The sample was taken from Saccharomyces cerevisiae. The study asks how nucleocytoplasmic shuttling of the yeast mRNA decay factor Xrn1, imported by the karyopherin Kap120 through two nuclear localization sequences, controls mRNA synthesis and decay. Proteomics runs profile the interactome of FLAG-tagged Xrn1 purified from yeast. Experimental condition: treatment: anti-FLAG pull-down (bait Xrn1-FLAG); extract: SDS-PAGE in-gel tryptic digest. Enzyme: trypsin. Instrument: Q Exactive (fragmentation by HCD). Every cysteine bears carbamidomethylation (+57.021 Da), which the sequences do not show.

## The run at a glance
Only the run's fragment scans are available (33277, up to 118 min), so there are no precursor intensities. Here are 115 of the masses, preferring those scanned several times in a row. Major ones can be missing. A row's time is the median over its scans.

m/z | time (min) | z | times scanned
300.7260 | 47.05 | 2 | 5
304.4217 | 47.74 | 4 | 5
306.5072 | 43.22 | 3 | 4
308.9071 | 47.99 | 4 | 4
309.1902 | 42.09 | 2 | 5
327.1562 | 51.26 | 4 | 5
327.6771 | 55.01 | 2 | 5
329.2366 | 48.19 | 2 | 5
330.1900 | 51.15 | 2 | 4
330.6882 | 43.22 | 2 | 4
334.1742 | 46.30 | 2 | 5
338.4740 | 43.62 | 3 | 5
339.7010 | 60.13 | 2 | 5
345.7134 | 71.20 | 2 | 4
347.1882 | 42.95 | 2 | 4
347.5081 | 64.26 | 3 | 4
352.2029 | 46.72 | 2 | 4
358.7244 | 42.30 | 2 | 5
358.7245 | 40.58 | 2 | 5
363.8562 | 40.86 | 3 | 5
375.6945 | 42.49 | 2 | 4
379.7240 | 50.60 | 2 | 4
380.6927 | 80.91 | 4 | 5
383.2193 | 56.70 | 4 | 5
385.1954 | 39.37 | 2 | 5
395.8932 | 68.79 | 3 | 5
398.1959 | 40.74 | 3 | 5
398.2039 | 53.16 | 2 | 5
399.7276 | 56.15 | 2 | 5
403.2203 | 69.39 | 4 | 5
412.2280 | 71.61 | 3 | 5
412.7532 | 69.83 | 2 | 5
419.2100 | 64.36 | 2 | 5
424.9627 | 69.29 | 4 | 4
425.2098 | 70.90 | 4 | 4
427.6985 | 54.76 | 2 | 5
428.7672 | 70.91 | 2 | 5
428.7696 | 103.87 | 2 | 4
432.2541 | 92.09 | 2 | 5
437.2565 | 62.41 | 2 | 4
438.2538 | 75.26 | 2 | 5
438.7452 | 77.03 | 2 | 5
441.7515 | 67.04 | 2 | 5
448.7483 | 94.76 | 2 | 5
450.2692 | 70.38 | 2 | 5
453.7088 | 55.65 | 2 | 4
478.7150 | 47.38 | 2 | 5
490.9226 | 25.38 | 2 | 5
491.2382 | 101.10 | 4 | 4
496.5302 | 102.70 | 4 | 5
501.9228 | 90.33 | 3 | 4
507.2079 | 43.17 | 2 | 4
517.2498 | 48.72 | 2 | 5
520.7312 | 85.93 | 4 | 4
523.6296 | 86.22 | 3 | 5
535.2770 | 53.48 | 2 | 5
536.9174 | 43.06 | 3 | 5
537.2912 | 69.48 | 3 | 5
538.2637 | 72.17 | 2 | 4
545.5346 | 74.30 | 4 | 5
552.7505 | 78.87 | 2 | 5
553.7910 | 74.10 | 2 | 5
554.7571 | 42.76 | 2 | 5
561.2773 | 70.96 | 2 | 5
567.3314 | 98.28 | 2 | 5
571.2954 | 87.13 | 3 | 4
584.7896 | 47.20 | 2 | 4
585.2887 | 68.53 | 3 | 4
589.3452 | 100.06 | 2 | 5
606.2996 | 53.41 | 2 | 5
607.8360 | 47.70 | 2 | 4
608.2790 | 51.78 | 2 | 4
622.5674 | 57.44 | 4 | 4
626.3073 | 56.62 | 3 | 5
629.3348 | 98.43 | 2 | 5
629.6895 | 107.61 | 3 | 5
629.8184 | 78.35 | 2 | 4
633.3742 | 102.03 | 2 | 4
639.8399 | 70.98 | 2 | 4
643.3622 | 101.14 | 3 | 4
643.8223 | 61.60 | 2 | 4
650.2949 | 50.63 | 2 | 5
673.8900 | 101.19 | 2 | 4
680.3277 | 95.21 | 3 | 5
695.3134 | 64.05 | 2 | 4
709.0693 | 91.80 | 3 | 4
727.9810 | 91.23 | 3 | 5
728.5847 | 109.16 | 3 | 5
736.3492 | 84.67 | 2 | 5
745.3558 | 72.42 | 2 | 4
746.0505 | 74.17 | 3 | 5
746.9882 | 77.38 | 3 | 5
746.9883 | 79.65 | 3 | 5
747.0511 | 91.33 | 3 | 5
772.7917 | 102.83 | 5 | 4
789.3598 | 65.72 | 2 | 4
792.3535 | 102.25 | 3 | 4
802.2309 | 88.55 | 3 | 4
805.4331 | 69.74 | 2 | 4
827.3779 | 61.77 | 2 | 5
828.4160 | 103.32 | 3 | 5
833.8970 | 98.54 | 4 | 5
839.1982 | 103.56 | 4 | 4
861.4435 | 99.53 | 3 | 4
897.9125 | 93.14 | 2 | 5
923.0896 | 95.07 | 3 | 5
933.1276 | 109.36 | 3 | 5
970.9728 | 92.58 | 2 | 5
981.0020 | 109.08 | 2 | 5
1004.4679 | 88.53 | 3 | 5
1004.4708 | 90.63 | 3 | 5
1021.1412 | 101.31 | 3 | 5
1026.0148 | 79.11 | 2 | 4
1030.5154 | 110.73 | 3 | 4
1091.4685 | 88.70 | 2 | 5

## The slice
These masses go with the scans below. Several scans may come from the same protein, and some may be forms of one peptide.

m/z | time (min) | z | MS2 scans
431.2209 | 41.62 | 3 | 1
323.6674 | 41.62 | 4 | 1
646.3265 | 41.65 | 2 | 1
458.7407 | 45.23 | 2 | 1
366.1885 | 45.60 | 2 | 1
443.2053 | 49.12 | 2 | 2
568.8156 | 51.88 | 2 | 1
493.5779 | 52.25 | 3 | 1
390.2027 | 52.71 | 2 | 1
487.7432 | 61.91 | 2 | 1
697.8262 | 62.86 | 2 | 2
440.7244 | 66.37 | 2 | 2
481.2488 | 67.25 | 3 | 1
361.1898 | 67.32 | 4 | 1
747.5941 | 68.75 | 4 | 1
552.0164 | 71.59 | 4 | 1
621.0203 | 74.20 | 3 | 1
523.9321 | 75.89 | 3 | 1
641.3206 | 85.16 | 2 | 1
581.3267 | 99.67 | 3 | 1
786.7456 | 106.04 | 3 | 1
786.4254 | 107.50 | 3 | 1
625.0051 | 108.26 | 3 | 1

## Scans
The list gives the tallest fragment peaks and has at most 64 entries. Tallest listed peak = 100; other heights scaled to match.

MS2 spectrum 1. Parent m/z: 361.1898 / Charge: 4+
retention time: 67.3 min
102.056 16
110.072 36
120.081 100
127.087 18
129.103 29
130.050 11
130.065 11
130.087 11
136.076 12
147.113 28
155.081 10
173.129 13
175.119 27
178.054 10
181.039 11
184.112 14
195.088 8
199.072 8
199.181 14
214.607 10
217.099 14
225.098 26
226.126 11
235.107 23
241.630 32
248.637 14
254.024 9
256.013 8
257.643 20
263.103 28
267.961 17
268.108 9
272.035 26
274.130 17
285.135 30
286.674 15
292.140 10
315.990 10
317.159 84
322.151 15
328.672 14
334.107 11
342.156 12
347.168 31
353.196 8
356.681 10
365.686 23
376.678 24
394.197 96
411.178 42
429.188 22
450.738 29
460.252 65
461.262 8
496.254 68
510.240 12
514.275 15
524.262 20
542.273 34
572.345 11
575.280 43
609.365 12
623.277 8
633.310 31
Interpretation: FHGSLIGPHGTYR
Confidence in the match: 99%
Other contenders: none
Fragment annotation:
110.072  imm(H)
120.081  imm(F)
127.087  GP-CO internal
136.076  imm(Y)
155.081  GP internal
175.119  y1
195.088  HG internal
285.135  b2
292.140  GPH internal
317.159  y5 2+
342.156  b3
365.686  y6 2+
394.197  y7 2+
411.178  b4-H2O
429.188  b4
450.738  y8 2+
496.254  y4
514.275  a5
524.262  b5-H2O
542.273  b5
633.310  y5

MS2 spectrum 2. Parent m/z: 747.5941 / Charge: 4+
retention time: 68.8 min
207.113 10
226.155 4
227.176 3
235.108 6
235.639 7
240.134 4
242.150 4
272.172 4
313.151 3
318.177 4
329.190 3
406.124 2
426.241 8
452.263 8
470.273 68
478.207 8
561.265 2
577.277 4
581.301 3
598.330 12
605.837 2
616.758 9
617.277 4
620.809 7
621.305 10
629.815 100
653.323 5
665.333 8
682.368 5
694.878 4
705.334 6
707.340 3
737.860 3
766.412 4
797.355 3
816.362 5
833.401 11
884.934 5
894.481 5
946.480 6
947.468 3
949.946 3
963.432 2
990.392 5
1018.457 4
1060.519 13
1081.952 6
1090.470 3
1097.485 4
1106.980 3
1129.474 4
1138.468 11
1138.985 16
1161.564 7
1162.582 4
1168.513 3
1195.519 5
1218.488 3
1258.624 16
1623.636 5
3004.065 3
Interpretation: EKETEEEDVEM(ox)EEPKPSENLQPTPR with an M+1 precursor
Confidence in the match: 90%
Other contenders: none
Fragment annotation:
235.639  y4 2+
240.134  b2-H2O
272.172  y2
406.124  EM(ox)E internal
452.263  y4-H2O
470.273  y4
581.301  y5-NH3
598.330  y5
617.277  b5
653.323  PKPSEN internal
682.368  y12 2+
884.934  y15 2+
990.392  b8
1129.474  b19-H2O 2+
1138.468  b19 2+
1218.488  b10
1623.636  b13

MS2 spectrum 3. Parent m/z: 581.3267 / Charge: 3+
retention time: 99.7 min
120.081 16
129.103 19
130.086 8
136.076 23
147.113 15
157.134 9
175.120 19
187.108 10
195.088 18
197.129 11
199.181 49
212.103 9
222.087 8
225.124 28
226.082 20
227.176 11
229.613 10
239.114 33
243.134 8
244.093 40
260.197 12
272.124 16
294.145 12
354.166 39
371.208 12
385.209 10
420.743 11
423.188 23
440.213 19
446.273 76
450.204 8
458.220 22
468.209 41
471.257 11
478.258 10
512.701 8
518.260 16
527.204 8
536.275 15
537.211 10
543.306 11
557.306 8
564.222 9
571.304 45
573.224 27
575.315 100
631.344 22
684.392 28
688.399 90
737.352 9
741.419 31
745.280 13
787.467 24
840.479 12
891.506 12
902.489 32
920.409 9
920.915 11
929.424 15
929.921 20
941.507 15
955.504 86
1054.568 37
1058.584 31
Interpretation: RGPM(ox)IIGVDVLEGTLR
Confidence in the match: 99%
Other contenders: none
Fragment annotation:
175.120  y1
199.181  II-CO internal
225.124  LE-H2O internal
227.176  II internal
229.613  b4 2+
243.134  LE internal
272.124  GVD internal
371.208  b7 2+
385.209  IGVD internal
420.743  b8 2+
440.213  b4-H2O
446.273  y4
458.220  b4
478.258  b9 2+
543.306  a5
557.306  y5-H2O
571.304  b5
575.315  y5
684.392  b6
688.399  y6
741.419  b7
787.467  y7
840.479  b8
891.506  b9-CH4SO
902.489  y8
955.504  b9
1054.568  b10
1058.584  y10

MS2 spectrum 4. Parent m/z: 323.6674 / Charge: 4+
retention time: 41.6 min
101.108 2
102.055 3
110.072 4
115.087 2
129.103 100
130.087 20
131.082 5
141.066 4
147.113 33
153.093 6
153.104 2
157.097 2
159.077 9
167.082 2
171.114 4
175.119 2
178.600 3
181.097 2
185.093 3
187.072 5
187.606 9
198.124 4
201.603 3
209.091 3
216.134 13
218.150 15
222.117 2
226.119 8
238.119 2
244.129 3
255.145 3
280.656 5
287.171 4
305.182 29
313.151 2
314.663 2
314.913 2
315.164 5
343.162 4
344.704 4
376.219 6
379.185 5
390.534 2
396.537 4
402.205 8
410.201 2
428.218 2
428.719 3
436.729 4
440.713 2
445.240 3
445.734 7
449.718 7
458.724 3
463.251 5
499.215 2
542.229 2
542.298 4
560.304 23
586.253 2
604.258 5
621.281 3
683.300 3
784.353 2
Interpretation: SKGESDKPSASAK
Confidence in the match: 99%
Other contenders: none
Fragment annotation:
101.108  imm(K)
102.055  imm(E)
129.103  y1-H2O
130.087  y1-NH3
131.082  SA-CO internal
141.066  SA-H2O internal
147.113  y1
153.093  y3 2+
157.097  PS-CO internal
159.077  SA internal
167.082  PS-H2O internal
185.093  PS internal
187.072  GE internal
198.124  b2-H2O
201.603  b4 2+
216.134  b2
218.150  y2
244.129  DK internal
255.145  b3-H2O
280.656  y6 2+
287.171  y3-H2O
305.182  y3
315.164  KGE internal
343.162  PSAS internal
344.704  y7 2+
376.219  y4
436.729  y9-H2O 2+
445.240  y5-H2O
445.734  y9 2+
449.718  b9-H2O 2+
458.724  b9 2+
463.251  y5
542.298  y6-H2O
560.304  y6
586.253  b6-H2O
604.258  b6

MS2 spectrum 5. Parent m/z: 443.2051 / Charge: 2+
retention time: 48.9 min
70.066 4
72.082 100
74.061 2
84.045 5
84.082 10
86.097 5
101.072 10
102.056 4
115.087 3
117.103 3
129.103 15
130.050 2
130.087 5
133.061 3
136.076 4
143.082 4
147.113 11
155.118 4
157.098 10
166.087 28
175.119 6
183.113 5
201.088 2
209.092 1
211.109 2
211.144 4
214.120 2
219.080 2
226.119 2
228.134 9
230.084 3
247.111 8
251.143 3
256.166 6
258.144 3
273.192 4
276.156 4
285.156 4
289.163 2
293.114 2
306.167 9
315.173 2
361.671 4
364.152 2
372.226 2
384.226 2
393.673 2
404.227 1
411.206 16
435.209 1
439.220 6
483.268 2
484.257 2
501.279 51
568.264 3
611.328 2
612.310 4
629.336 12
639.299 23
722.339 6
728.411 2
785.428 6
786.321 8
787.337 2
Interpretation: VM(ox)AEYEK
Confidence in the match: 99%
Other contenders: none
Fragment annotation:
72.082  imm(V)
84.045  imm(E-H2O)
84.082  imm(K-NH3)
102.056  imm(E)
129.103  y1-H2O
130.087  y1-NH3
136.076  imm(Y)
147.113  y1
183.113  b2-CH4SO
247.111  b2
258.144  y2-H2O
276.156  y2
361.671  y6-CH4SO 2+
364.152  AEY internal
393.673  y6 2+
411.206  precursor-CH4SO 2+
439.220  y3
568.264  y4
639.299  y5
722.339  y6-CH4SO
Probably co-isolated: VGVQPTQR (2+, m/z 442.75): b2 157.098, y1 175.119, b3 256.166, b4 384.226, y3 404.227, y4 501.279, y5 629.336, y6 728.411, y7 785.428

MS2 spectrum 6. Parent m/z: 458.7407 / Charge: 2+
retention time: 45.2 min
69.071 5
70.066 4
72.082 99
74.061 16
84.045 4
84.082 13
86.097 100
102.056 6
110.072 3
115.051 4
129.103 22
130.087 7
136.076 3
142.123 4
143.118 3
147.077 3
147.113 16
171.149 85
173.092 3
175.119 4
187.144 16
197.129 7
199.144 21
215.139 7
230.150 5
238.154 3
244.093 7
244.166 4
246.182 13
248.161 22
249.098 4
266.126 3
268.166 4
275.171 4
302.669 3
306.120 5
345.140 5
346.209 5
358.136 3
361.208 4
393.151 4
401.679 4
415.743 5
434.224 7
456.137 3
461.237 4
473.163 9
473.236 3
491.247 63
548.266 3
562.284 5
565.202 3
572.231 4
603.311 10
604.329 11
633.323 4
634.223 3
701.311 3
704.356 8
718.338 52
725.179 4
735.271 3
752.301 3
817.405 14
Interpretation: VVDNQDVK
Confidence in the match: 99%
Other contenders: none
Fragment annotation:
72.082  imm(V)
84.045  imm(Q-NH3)
84.082  imm(K-NH3)
129.103  y1-H2O
130.087  y1-NH3
147.113  y1
171.149  a2
199.144  b2
244.093  QD internal
246.182  y2
358.136  DNQ internal
361.208  y3
473.163  DNQD internal
603.311  y5
701.311  y6-NH3
718.338  y6
817.405  y7

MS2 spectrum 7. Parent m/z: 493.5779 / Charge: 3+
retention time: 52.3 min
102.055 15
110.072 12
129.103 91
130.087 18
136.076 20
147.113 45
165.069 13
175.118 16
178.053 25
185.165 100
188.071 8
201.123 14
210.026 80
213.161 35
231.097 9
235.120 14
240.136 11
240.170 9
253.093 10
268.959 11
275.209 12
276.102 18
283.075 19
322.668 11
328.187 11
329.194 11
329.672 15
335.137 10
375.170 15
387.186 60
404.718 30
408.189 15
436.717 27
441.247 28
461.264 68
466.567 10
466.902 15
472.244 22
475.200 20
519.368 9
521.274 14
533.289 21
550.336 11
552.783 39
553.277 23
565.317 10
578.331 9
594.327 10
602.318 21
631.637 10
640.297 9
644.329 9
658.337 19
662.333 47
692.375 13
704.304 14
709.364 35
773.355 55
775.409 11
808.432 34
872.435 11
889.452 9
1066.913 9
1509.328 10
Interpretation: M(ox)QVSQNLEEEKK
Confidence in the match: 99%
Other contenders: none
Fragment annotation:
102.055  imm(E)
129.103  y1-H2O
130.087  y1-NH3
147.113  y1
275.209  y2
276.102  b2
322.668  y5-H2O 2+
375.170  b3
387.186  EEK internal
436.717  y7-NH3 2+
472.244  precursor-CH4SO 3+
533.289  y4
552.783  y9 2+
602.318  y10 2+
644.329  y5-H2O
662.333  y5
704.304  b6
775.409  y6
872.435  y7-NH3
889.452  y7

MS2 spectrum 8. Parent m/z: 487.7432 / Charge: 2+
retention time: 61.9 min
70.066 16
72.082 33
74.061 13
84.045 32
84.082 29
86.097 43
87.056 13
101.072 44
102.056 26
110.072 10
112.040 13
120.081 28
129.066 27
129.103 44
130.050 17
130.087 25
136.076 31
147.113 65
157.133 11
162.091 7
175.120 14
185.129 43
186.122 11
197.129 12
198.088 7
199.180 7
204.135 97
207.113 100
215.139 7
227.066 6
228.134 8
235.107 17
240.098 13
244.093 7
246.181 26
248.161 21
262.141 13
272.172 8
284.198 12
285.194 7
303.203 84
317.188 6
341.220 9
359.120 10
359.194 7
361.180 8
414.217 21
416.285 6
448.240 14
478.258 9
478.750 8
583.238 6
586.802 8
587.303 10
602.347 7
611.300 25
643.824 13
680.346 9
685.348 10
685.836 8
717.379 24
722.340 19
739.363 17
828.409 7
Interpretation: (ac)-SQDENIVK
Confidence in the match: 99%
Other contenders: none
Fragment annotation:
72.082  imm(V)
84.045  imm(E-H2O)
84.082  imm(K-NH3)
86.097  imm(L/I)
87.056  imm(N)
101.072  imm(Q)
102.056  a1
129.103  y1-H2O
130.050  b1
130.087  y1-NH3
147.113  y1
240.098  b2-H2O
246.181  y2
359.120  DEN internal
359.194  y6 2+
414.217  y7-H2O 2+
602.347  y5
717.379  y6
828.409  y7-NH3

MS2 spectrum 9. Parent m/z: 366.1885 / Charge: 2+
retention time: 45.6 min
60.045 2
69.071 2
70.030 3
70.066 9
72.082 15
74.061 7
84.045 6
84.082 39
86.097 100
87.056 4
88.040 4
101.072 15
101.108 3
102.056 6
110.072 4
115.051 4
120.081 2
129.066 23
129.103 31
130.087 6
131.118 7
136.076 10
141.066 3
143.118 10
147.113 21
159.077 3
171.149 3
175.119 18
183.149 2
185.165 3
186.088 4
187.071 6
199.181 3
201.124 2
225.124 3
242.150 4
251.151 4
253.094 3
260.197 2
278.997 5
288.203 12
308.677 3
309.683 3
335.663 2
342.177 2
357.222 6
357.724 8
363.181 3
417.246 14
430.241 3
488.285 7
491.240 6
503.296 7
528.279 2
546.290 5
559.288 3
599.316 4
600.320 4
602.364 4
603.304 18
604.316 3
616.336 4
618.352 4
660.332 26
Interpretation: AGGEEIR
Confidence in the match: 99%
Other contenders: none
Fragment annotation:
84.045  imm(E-H2O)
86.097  imm(L/I)
87.056  GG-CO internal
101.072  a2
102.056  imm(E)
115.051  GG internal
129.066  b2
159.077  GE-CO internal
175.119  y1
186.088  b3
187.071  GE internal
288.203  y2
417.246  y3
528.279  y4-H2O
546.290  y4
660.332  y6

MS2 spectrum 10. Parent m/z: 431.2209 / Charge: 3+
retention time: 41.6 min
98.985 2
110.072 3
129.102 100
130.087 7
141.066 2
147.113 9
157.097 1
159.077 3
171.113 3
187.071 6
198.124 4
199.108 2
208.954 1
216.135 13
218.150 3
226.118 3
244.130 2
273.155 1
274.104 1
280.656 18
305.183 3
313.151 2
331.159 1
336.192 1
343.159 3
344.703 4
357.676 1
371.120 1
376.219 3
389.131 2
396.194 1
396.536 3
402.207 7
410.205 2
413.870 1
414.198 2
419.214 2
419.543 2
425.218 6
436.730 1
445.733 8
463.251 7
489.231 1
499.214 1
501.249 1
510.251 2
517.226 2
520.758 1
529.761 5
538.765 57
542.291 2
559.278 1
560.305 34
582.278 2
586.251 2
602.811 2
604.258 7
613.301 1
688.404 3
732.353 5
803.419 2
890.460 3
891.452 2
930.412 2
The same neutral mass as scan 4, in a different charge state and at about the same time. Recurring here: that scan's y2, y3, y4, y5, y6, y6 2+, y7 2+ and y9 2+.
Interpretation: SKGESDKPSASAK
Confidence in the match: 99%
Other contenders: none
Fragment annotation:
129.102  y1-H2O
130.087  y1-NH3
141.066  SA-H2O internal
147.113  y1
159.077  SA internal
187.071  GE internal
198.124  b2-H2O
199.108  b2-NH3
216.135  b2
218.150  y2
244.130  DK internal
273.155  b3
274.104  GES internal
280.656  y6 2+
305.183  y3
313.151  SDK-H2O internal
331.159  SDK internal
336.192  y7-NH3 2+
343.159  PSAS internal
344.703  y7 2+
357.676  b7-H2O 2+
376.219  y4
389.131  GESD internal
414.198  PSASA internal
425.218  precursor-H2O 3+
436.730  y9-H2O 2+
445.733  y9 2+
463.251  y5
489.231  b5
501.249  y10-H2O 2+
510.251  y10 2+
529.761  y11-H2O 2+
538.765  y11 2+
542.291  y6-H2O
560.305  y6
586.251  b6-H2O
602.811  y12 2+
604.258  b6
688.404  y7
732.353  b7
803.419  y8
890.460  y9

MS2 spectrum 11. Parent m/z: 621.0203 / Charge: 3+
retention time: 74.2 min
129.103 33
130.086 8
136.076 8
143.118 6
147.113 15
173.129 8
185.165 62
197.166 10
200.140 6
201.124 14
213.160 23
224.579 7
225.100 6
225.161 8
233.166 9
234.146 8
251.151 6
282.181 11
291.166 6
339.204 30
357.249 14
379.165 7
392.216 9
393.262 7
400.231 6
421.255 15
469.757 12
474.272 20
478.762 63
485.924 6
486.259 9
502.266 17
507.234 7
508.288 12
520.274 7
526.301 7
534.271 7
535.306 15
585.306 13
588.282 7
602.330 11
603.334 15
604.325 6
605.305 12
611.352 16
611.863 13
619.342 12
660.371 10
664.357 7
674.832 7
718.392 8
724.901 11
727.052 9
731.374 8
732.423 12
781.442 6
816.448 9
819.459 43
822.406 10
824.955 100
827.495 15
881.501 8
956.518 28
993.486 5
Interpretation: VISLEINHQPVQEVKK
Confidence in the match: 90%
Other contenders: none
Fragment annotation:
129.103  y1-H2O
130.086  y1-NH3
147.113  y1
185.165  a2
213.160  b2
282.181  b3-H2O
357.249  y3-NH3
660.371  y11 2+
724.901  y12 2+
781.442  y13 2+
816.448  y14-NH3 2+
824.955  y14 2+
827.495  y7
881.501  y15 2+

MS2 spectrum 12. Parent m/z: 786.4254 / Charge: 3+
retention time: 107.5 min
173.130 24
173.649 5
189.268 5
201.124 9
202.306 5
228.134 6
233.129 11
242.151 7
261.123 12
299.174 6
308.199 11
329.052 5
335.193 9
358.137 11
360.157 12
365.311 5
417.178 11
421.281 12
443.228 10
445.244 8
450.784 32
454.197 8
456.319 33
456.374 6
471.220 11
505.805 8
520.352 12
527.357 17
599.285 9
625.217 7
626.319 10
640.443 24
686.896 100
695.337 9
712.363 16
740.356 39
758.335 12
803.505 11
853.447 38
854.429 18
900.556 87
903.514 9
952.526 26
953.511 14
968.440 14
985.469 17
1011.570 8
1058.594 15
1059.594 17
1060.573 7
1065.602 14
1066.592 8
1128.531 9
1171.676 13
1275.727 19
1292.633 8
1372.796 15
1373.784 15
Interpretation: SLNNDDVLNPPLLVLNGFSTSK
Confidence in the match: 90%
Other contenders: none
Fragment annotation:
173.130  a2
201.124  b2
308.199  PPL internal
335.193  y3
421.281  PPLL internal
520.352  PPLLV internal
626.319  y6
686.896  y13 2+
740.356  y7
758.335  b7
853.447  y8
952.526  y9
968.440  b9-NH3
985.469  b9
1065.602  y10
1275.727  y12
1292.633  b12
1372.796  y13

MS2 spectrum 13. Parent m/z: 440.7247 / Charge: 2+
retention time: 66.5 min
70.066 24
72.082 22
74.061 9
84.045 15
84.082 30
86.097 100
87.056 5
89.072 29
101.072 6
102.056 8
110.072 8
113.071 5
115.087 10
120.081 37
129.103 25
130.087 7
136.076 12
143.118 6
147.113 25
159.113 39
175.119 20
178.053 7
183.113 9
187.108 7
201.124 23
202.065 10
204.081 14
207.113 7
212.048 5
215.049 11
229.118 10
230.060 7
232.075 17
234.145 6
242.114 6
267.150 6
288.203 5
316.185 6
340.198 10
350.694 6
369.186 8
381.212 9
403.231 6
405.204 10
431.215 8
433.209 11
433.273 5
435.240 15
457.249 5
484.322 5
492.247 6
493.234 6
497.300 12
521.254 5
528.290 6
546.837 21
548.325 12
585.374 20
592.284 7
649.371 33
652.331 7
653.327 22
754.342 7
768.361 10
Interpretation: ACTIM(ox)LR
Confidence in the match: 99%
Other contenders: none
Fragment annotation:
74.061  imm(T)
86.097  imm(L/I)
175.119  y1
204.081  a2
232.075  b2
288.203  y2
316.185  y5-H2O 2+
405.204  y6 2+
435.240  y3
484.322  y4-CH4SO
548.325  y4
585.374  y5-CH4SO
649.371  y5

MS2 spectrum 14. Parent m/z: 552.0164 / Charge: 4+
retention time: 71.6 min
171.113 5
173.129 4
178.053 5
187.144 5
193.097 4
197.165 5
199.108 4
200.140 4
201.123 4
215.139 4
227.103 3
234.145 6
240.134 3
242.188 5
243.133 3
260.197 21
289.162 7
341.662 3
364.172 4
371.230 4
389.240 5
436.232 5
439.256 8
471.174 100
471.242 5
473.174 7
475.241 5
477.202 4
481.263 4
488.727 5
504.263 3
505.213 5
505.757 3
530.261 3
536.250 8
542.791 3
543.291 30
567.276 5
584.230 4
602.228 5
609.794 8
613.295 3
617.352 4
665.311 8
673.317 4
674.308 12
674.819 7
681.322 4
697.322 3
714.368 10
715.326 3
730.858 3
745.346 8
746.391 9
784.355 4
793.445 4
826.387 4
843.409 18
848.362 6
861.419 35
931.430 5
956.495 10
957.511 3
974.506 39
Interpretation: KGESQTNIEIEKEEDWNR
Confidence in the match: 90%
Other contenders: none
Fragment annotation:
289.162  y2
364.172  b7-H2O 2+
475.241  y3
488.727  y7 2+
530.261  b5
609.794  y9 2+
613.295  b6-H2O
665.311  y10-H2O 2+
674.308  y10 2+
730.858  y11 2+
745.346  b7
848.362  y6

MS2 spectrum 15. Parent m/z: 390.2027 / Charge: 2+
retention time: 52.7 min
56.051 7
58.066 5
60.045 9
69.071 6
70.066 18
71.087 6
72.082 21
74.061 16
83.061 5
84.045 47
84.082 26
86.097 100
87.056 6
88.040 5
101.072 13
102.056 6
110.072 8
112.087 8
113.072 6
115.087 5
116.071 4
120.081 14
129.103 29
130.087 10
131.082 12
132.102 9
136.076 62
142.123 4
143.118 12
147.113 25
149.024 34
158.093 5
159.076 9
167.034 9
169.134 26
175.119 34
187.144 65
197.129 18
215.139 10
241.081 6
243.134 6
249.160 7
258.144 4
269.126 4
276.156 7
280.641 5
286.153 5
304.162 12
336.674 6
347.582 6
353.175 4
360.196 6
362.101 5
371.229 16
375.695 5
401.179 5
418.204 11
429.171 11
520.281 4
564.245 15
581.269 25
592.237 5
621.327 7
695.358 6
Interpretation: ASTMLEK
Confidence in the match: 85%
Other contenders: none
Fragment annotation:
60.045  imm(S)
74.061  imm(T)
84.045  imm(E-H2O)
84.082  imm(K-NH3)
86.097  imm(L/I)
102.056  imm(E)
129.103  y1-H2O
130.087  y1-NH3
131.082  a2
147.113  y1
159.076  b2
258.144  y2-H2O
276.156  y2
371.229  y3-H2O
520.281  y4
621.327  y5

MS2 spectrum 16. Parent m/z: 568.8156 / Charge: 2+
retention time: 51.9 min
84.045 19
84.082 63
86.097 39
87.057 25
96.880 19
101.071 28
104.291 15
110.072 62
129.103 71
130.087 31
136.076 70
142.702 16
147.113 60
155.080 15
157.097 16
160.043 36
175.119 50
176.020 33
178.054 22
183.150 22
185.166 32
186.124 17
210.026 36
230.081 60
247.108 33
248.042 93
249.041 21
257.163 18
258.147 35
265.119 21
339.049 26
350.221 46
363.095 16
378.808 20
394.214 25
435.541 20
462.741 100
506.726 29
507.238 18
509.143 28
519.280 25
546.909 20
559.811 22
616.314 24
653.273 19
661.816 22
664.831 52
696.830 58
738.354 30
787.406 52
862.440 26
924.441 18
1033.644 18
Interpretation: VLHHEFVQK
Confidence in the match: 98%
Other contenders: none
Fragment annotation:
84.045  imm(E-H2O)
84.082  imm(K-NH3)
86.097  imm(L/I)
101.071  imm(Q)
110.072  imm(H)
129.103  y1-H2O
130.087  y1-NH3
147.113  y1
185.166  a2
257.163  y2-H2O
258.147  y2-NH3
350.221  b3
394.214  y6 2+
462.741  y7 2+
519.280  y8 2+
559.811  precursor-H2O 2+
616.314  b5
787.406  y6
862.440  b7

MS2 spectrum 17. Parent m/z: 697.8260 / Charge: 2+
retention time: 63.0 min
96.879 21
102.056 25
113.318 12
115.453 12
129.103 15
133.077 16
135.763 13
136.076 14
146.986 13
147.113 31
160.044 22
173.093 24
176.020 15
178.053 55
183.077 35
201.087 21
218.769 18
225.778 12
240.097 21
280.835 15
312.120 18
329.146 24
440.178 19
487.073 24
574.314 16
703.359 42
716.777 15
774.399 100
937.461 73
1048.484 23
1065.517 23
Interpretation: EAEQYAEQEGIK
Confidence in the match: 99%
Other contenders: none
Fragment annotation:
102.056  a1
129.103  y1-H2O
136.076  imm(Y)
147.113  y1
173.093  a2
183.077  b2-H2O
201.087  b2
312.120  b3-H2O
329.146  AEQ internal
440.178  b4-H2O
574.314  y5
703.359  y6
774.399  y7
937.461  y8
1048.484  y9-NH3
1065.517  y9

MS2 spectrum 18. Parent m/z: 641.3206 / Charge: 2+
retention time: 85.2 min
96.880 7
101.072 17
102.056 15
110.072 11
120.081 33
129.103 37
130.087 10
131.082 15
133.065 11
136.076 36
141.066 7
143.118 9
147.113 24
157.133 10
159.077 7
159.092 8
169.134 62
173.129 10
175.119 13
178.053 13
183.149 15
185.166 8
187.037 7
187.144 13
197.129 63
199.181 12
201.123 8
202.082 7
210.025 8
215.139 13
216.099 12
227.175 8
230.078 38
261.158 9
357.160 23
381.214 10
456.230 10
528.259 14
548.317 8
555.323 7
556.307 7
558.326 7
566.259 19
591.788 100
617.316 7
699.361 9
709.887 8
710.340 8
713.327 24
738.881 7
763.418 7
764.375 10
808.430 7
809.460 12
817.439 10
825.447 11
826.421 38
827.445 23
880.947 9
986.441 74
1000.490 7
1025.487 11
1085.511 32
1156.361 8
Interpretation: VPVCIFGCTTK
Confidence in the match: 99%
Other contenders: none
Fragment annotation:
120.081  imm(F)
129.103  y1-H2O
130.087  y1-NH3
147.113  y1
169.134  a2
197.129  b2
261.158  IF internal
357.160  PVC internal
456.230  b4
566.259  y5
591.788  y10 2+
617.316  PVCIF internal
713.327  y6
826.421  y7
986.441  y8
1085.511  y9

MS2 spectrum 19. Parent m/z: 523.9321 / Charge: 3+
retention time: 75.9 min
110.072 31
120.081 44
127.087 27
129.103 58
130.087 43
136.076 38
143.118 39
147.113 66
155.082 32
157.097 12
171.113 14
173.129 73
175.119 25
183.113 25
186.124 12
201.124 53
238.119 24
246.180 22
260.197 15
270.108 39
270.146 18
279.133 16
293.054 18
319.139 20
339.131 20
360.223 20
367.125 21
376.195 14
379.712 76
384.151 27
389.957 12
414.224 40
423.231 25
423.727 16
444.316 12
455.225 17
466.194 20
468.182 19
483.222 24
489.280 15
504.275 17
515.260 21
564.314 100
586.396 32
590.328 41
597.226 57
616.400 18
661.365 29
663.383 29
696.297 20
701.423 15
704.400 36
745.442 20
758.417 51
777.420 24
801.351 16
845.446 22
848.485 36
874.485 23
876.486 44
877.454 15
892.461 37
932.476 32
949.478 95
Interpretation: HSNEEVEETAAILK
Confidence in the match: 99%
Other contenders: none
Fragment annotation:
110.072  imm(H)
129.103  y1-H2O
130.087  y1-NH3
147.113  y1
260.197  y2
444.316  y4
468.182  b4
597.226  b5
616.400  y6
696.297  b6
745.442  y7
874.485  y8

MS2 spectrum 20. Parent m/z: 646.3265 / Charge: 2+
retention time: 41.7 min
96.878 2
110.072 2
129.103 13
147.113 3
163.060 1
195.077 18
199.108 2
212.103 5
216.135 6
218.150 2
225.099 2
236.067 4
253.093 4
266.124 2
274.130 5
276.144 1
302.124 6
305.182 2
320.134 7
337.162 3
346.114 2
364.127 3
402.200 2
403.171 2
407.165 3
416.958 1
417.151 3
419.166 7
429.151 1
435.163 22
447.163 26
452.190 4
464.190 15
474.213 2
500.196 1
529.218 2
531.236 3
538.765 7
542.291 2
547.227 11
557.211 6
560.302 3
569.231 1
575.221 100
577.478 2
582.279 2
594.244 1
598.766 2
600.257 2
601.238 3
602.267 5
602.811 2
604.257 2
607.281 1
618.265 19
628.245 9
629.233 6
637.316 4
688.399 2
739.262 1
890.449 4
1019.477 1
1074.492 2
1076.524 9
Same neutral mass as scan 4, in a different charge state and at about the same time. Shared peaks include that scan's b2, b6, y1, y2, y3 and y6.
Interpretation: SKGESDKPSASAK
Confidence in the match: 90%
Other contenders: none
Fragment annotation:
129.103  y1-H2O
147.113  y1
199.108  b2-NH3
216.135  b2
218.150  y2
305.182  y3
402.200  b4
538.765  y11 2+
542.291  y6-H2O
560.302  y6
602.811  y12 2+
604.257  b6
637.316  precursor-H2O 2+
688.399  y7
890.449  y9
1076.524  y11

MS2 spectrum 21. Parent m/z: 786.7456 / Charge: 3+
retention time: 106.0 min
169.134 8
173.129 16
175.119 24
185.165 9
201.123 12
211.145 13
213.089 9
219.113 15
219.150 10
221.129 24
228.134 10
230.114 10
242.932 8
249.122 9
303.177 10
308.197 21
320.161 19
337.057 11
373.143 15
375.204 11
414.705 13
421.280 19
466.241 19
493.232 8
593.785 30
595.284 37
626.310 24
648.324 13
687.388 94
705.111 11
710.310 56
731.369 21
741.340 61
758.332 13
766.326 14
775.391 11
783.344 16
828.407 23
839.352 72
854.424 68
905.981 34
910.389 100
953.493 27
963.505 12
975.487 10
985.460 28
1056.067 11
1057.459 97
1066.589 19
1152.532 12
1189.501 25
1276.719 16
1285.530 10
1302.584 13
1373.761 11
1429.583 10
Against scan 12, the neutral mass is about 0.96 Da heavier. Recurring here: that scan's b2, b7, b9 and y6. Shifted by that mass, divided by the ion's charge: that scan's y8 to 854.424, y9 to 953.493, y13 to 1373.761, y13 2+ to 687.388.
Interpretation: SLNNDDVLNPPLLVLN(deam)GFSTSK
Confidence in the match: 90%
Other contenders: none
Fragment annotation:
173.129  a2
201.123  b2
308.197  PPL internal
421.280  PPLL internal
626.310  y6
687.388  y13 2+
741.340  y7
758.332  b7
854.424  y8
953.493  y9
985.460  b9
1276.719  y12
1373.761  y13

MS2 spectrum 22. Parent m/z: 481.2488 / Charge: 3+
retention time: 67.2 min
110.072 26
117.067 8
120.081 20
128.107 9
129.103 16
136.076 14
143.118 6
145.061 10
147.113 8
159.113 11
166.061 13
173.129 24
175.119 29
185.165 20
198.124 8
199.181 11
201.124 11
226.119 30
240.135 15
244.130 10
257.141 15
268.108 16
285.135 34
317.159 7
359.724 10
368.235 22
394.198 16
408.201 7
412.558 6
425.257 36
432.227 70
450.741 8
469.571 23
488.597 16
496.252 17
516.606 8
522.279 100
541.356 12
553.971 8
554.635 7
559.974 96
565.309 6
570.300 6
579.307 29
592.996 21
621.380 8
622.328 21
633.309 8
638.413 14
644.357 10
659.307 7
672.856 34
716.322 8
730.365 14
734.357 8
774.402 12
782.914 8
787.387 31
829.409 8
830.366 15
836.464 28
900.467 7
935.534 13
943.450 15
Same neutral mass as scan 1, in a different charge state and at about the same time. The peaks in common include scan 1's b2, y1, y4, y5, y5 2+, y7 2+ and y8 2+.
Interpretation: FHGSLIGPHGTYR
Confidence in the match: 99%
Other contenders: none
Fragment annotation:
110.072  imm(H)
120.081  imm(F)
136.076  imm(Y)
175.119  y1
257.141  a2
285.135  b2
317.159  y5 2+
394.198  y7 2+
432.227  y12 3+
450.741  y8 2+
496.252  y4
570.300  y11-H2O 2+
579.307  y11 2+
633.309  y5
730.365  y6
787.387  y7
900.467  y8

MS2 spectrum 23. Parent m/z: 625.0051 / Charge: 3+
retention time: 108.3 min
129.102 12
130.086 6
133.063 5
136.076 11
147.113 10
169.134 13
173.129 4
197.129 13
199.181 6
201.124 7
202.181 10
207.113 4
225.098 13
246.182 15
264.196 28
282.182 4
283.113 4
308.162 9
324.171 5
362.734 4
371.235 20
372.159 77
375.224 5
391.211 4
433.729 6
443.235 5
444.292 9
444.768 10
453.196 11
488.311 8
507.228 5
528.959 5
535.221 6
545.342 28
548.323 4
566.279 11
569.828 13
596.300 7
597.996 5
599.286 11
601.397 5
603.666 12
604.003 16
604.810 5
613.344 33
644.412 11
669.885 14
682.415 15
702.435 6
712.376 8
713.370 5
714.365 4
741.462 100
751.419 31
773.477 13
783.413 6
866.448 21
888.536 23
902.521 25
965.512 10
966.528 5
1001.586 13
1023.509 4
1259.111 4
Interpretation: (pyro)-QLM(ox)YLSHVEATILEVK
Confidence in the match: 90%
Other contenders: none
Fragment annotation:
129.102  y1-H2O
130.086  y1-NH3
136.076  imm(Y)
147.113  y1
197.129  a2
207.113  b2-H2O
246.182  y2
308.162  b3-CH4SO
372.159  b3
375.224  y3
488.311  y4
507.228  a4
535.221  b4
569.828  y10 2+
601.397  y5
603.666  precursor-CH4SO 3+
604.003  precursor-CH4SO 3+ M+1
613.344  y11 2+
669.885  y12 2+
702.435  y6
751.419  y13 2+
773.477  y7
902.521  y8
1001.586  y9
Probably co-isolated: IGPMEAIATVFPVTGLVR (3+, m/z 624.36): y4 444.292, y5 545.342, b6 599.286, y6 644.412, b7 712.376, y7 741.462, b8 783.413, y8 888.536

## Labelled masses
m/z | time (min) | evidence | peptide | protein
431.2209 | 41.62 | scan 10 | SKGESDKPSASAK | FUN12
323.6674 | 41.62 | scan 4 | SKGESDKPSASAK | FUN12
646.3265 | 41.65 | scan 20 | SKGESDKPSASAK | FUN12
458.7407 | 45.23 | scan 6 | VVDNQDVK | SSF1 (or a close relative)
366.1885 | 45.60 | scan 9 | AGGEEIR | SCP160
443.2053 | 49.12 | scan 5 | VM(ox)AEYEK | FUN12
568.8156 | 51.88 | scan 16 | VLHHEFVQK | SSF1 (or a close relative)
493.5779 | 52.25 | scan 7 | M(ox)QVSQNLEEEKK | CHS5
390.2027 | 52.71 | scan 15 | ASTMLEK | FUN12
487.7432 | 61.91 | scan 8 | (ac)-SQDENIVK | DPS1
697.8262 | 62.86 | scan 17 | EAEQYAEQEGIK | FUN12
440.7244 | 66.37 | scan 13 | ACTIM(ox)LR | CCT3
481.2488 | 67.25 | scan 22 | FHGSLIGPHGTYR | SCP160
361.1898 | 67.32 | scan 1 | FHGSLIGPHGTYR | SCP160
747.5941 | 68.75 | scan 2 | EKETEEEDVEM(ox)EEPKPSENLQPTPR with an M+1 precursor | SSF1
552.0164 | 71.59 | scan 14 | KGESQTNIEIEKEEDWNR | CCT3
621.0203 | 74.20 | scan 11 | VISLEINHQPVQEVKK | FUN12
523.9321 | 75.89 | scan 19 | HSNEEVEETAAILK | ORC4
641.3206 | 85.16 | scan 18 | VPVCIFGCTTK | ORC4
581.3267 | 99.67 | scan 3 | RGPM(ox)IIGVDVLEGTLR | FUN12
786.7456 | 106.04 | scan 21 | SLNNDDVLNPPLLVLN(deam)GFSTSK | SSF1 (or a close relative)
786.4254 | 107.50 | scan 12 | SLNNDDVLNPPLLVLNGFSTSK | SSF1 (or a close relative)
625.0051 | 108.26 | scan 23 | (pyro)-QLM(ox)YLSHVEATILEVK | FUN12

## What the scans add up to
- Scans 1, 9 and 22: 2 peptides of Protein SCP160 (SCP160, P06105). These scans cover residues 723-735 and 891-897 of its 1222 residues.
- Scans 2, 6, 12, 16 and 21: 4 peptides of Ribosome biogenesis protein SSF1 (SSF1, P38789). These scans cover residues 129-150, 268-275, 298-322 and 351-359 of its 453 residues. 3 of the peptides could also come from a close relative.
- Scans 3, 4, 5, 10, 11, 15, 17, 20 and 23: 7 peptides of Eukaryotic translation initiation factor 5B (FUN12, P39730). These scans cover residues 148-160, 458-464, 623-638, 795-801, 818-829, 877-892 and 917-932 of its 1002 residues.
- Scans 13 and 14: 2 peptides of T-complex protein 1 subunit gamma (CCT3, P39077). These scans cover residues 254-271 and 376-382 of its 534 residues.
- Scans 18 and 19: 2 peptides of Origin recognition complex subunit 4 (ORC4, P54791). These scans cover residues 20-33 and 243-253 of its 529 residues.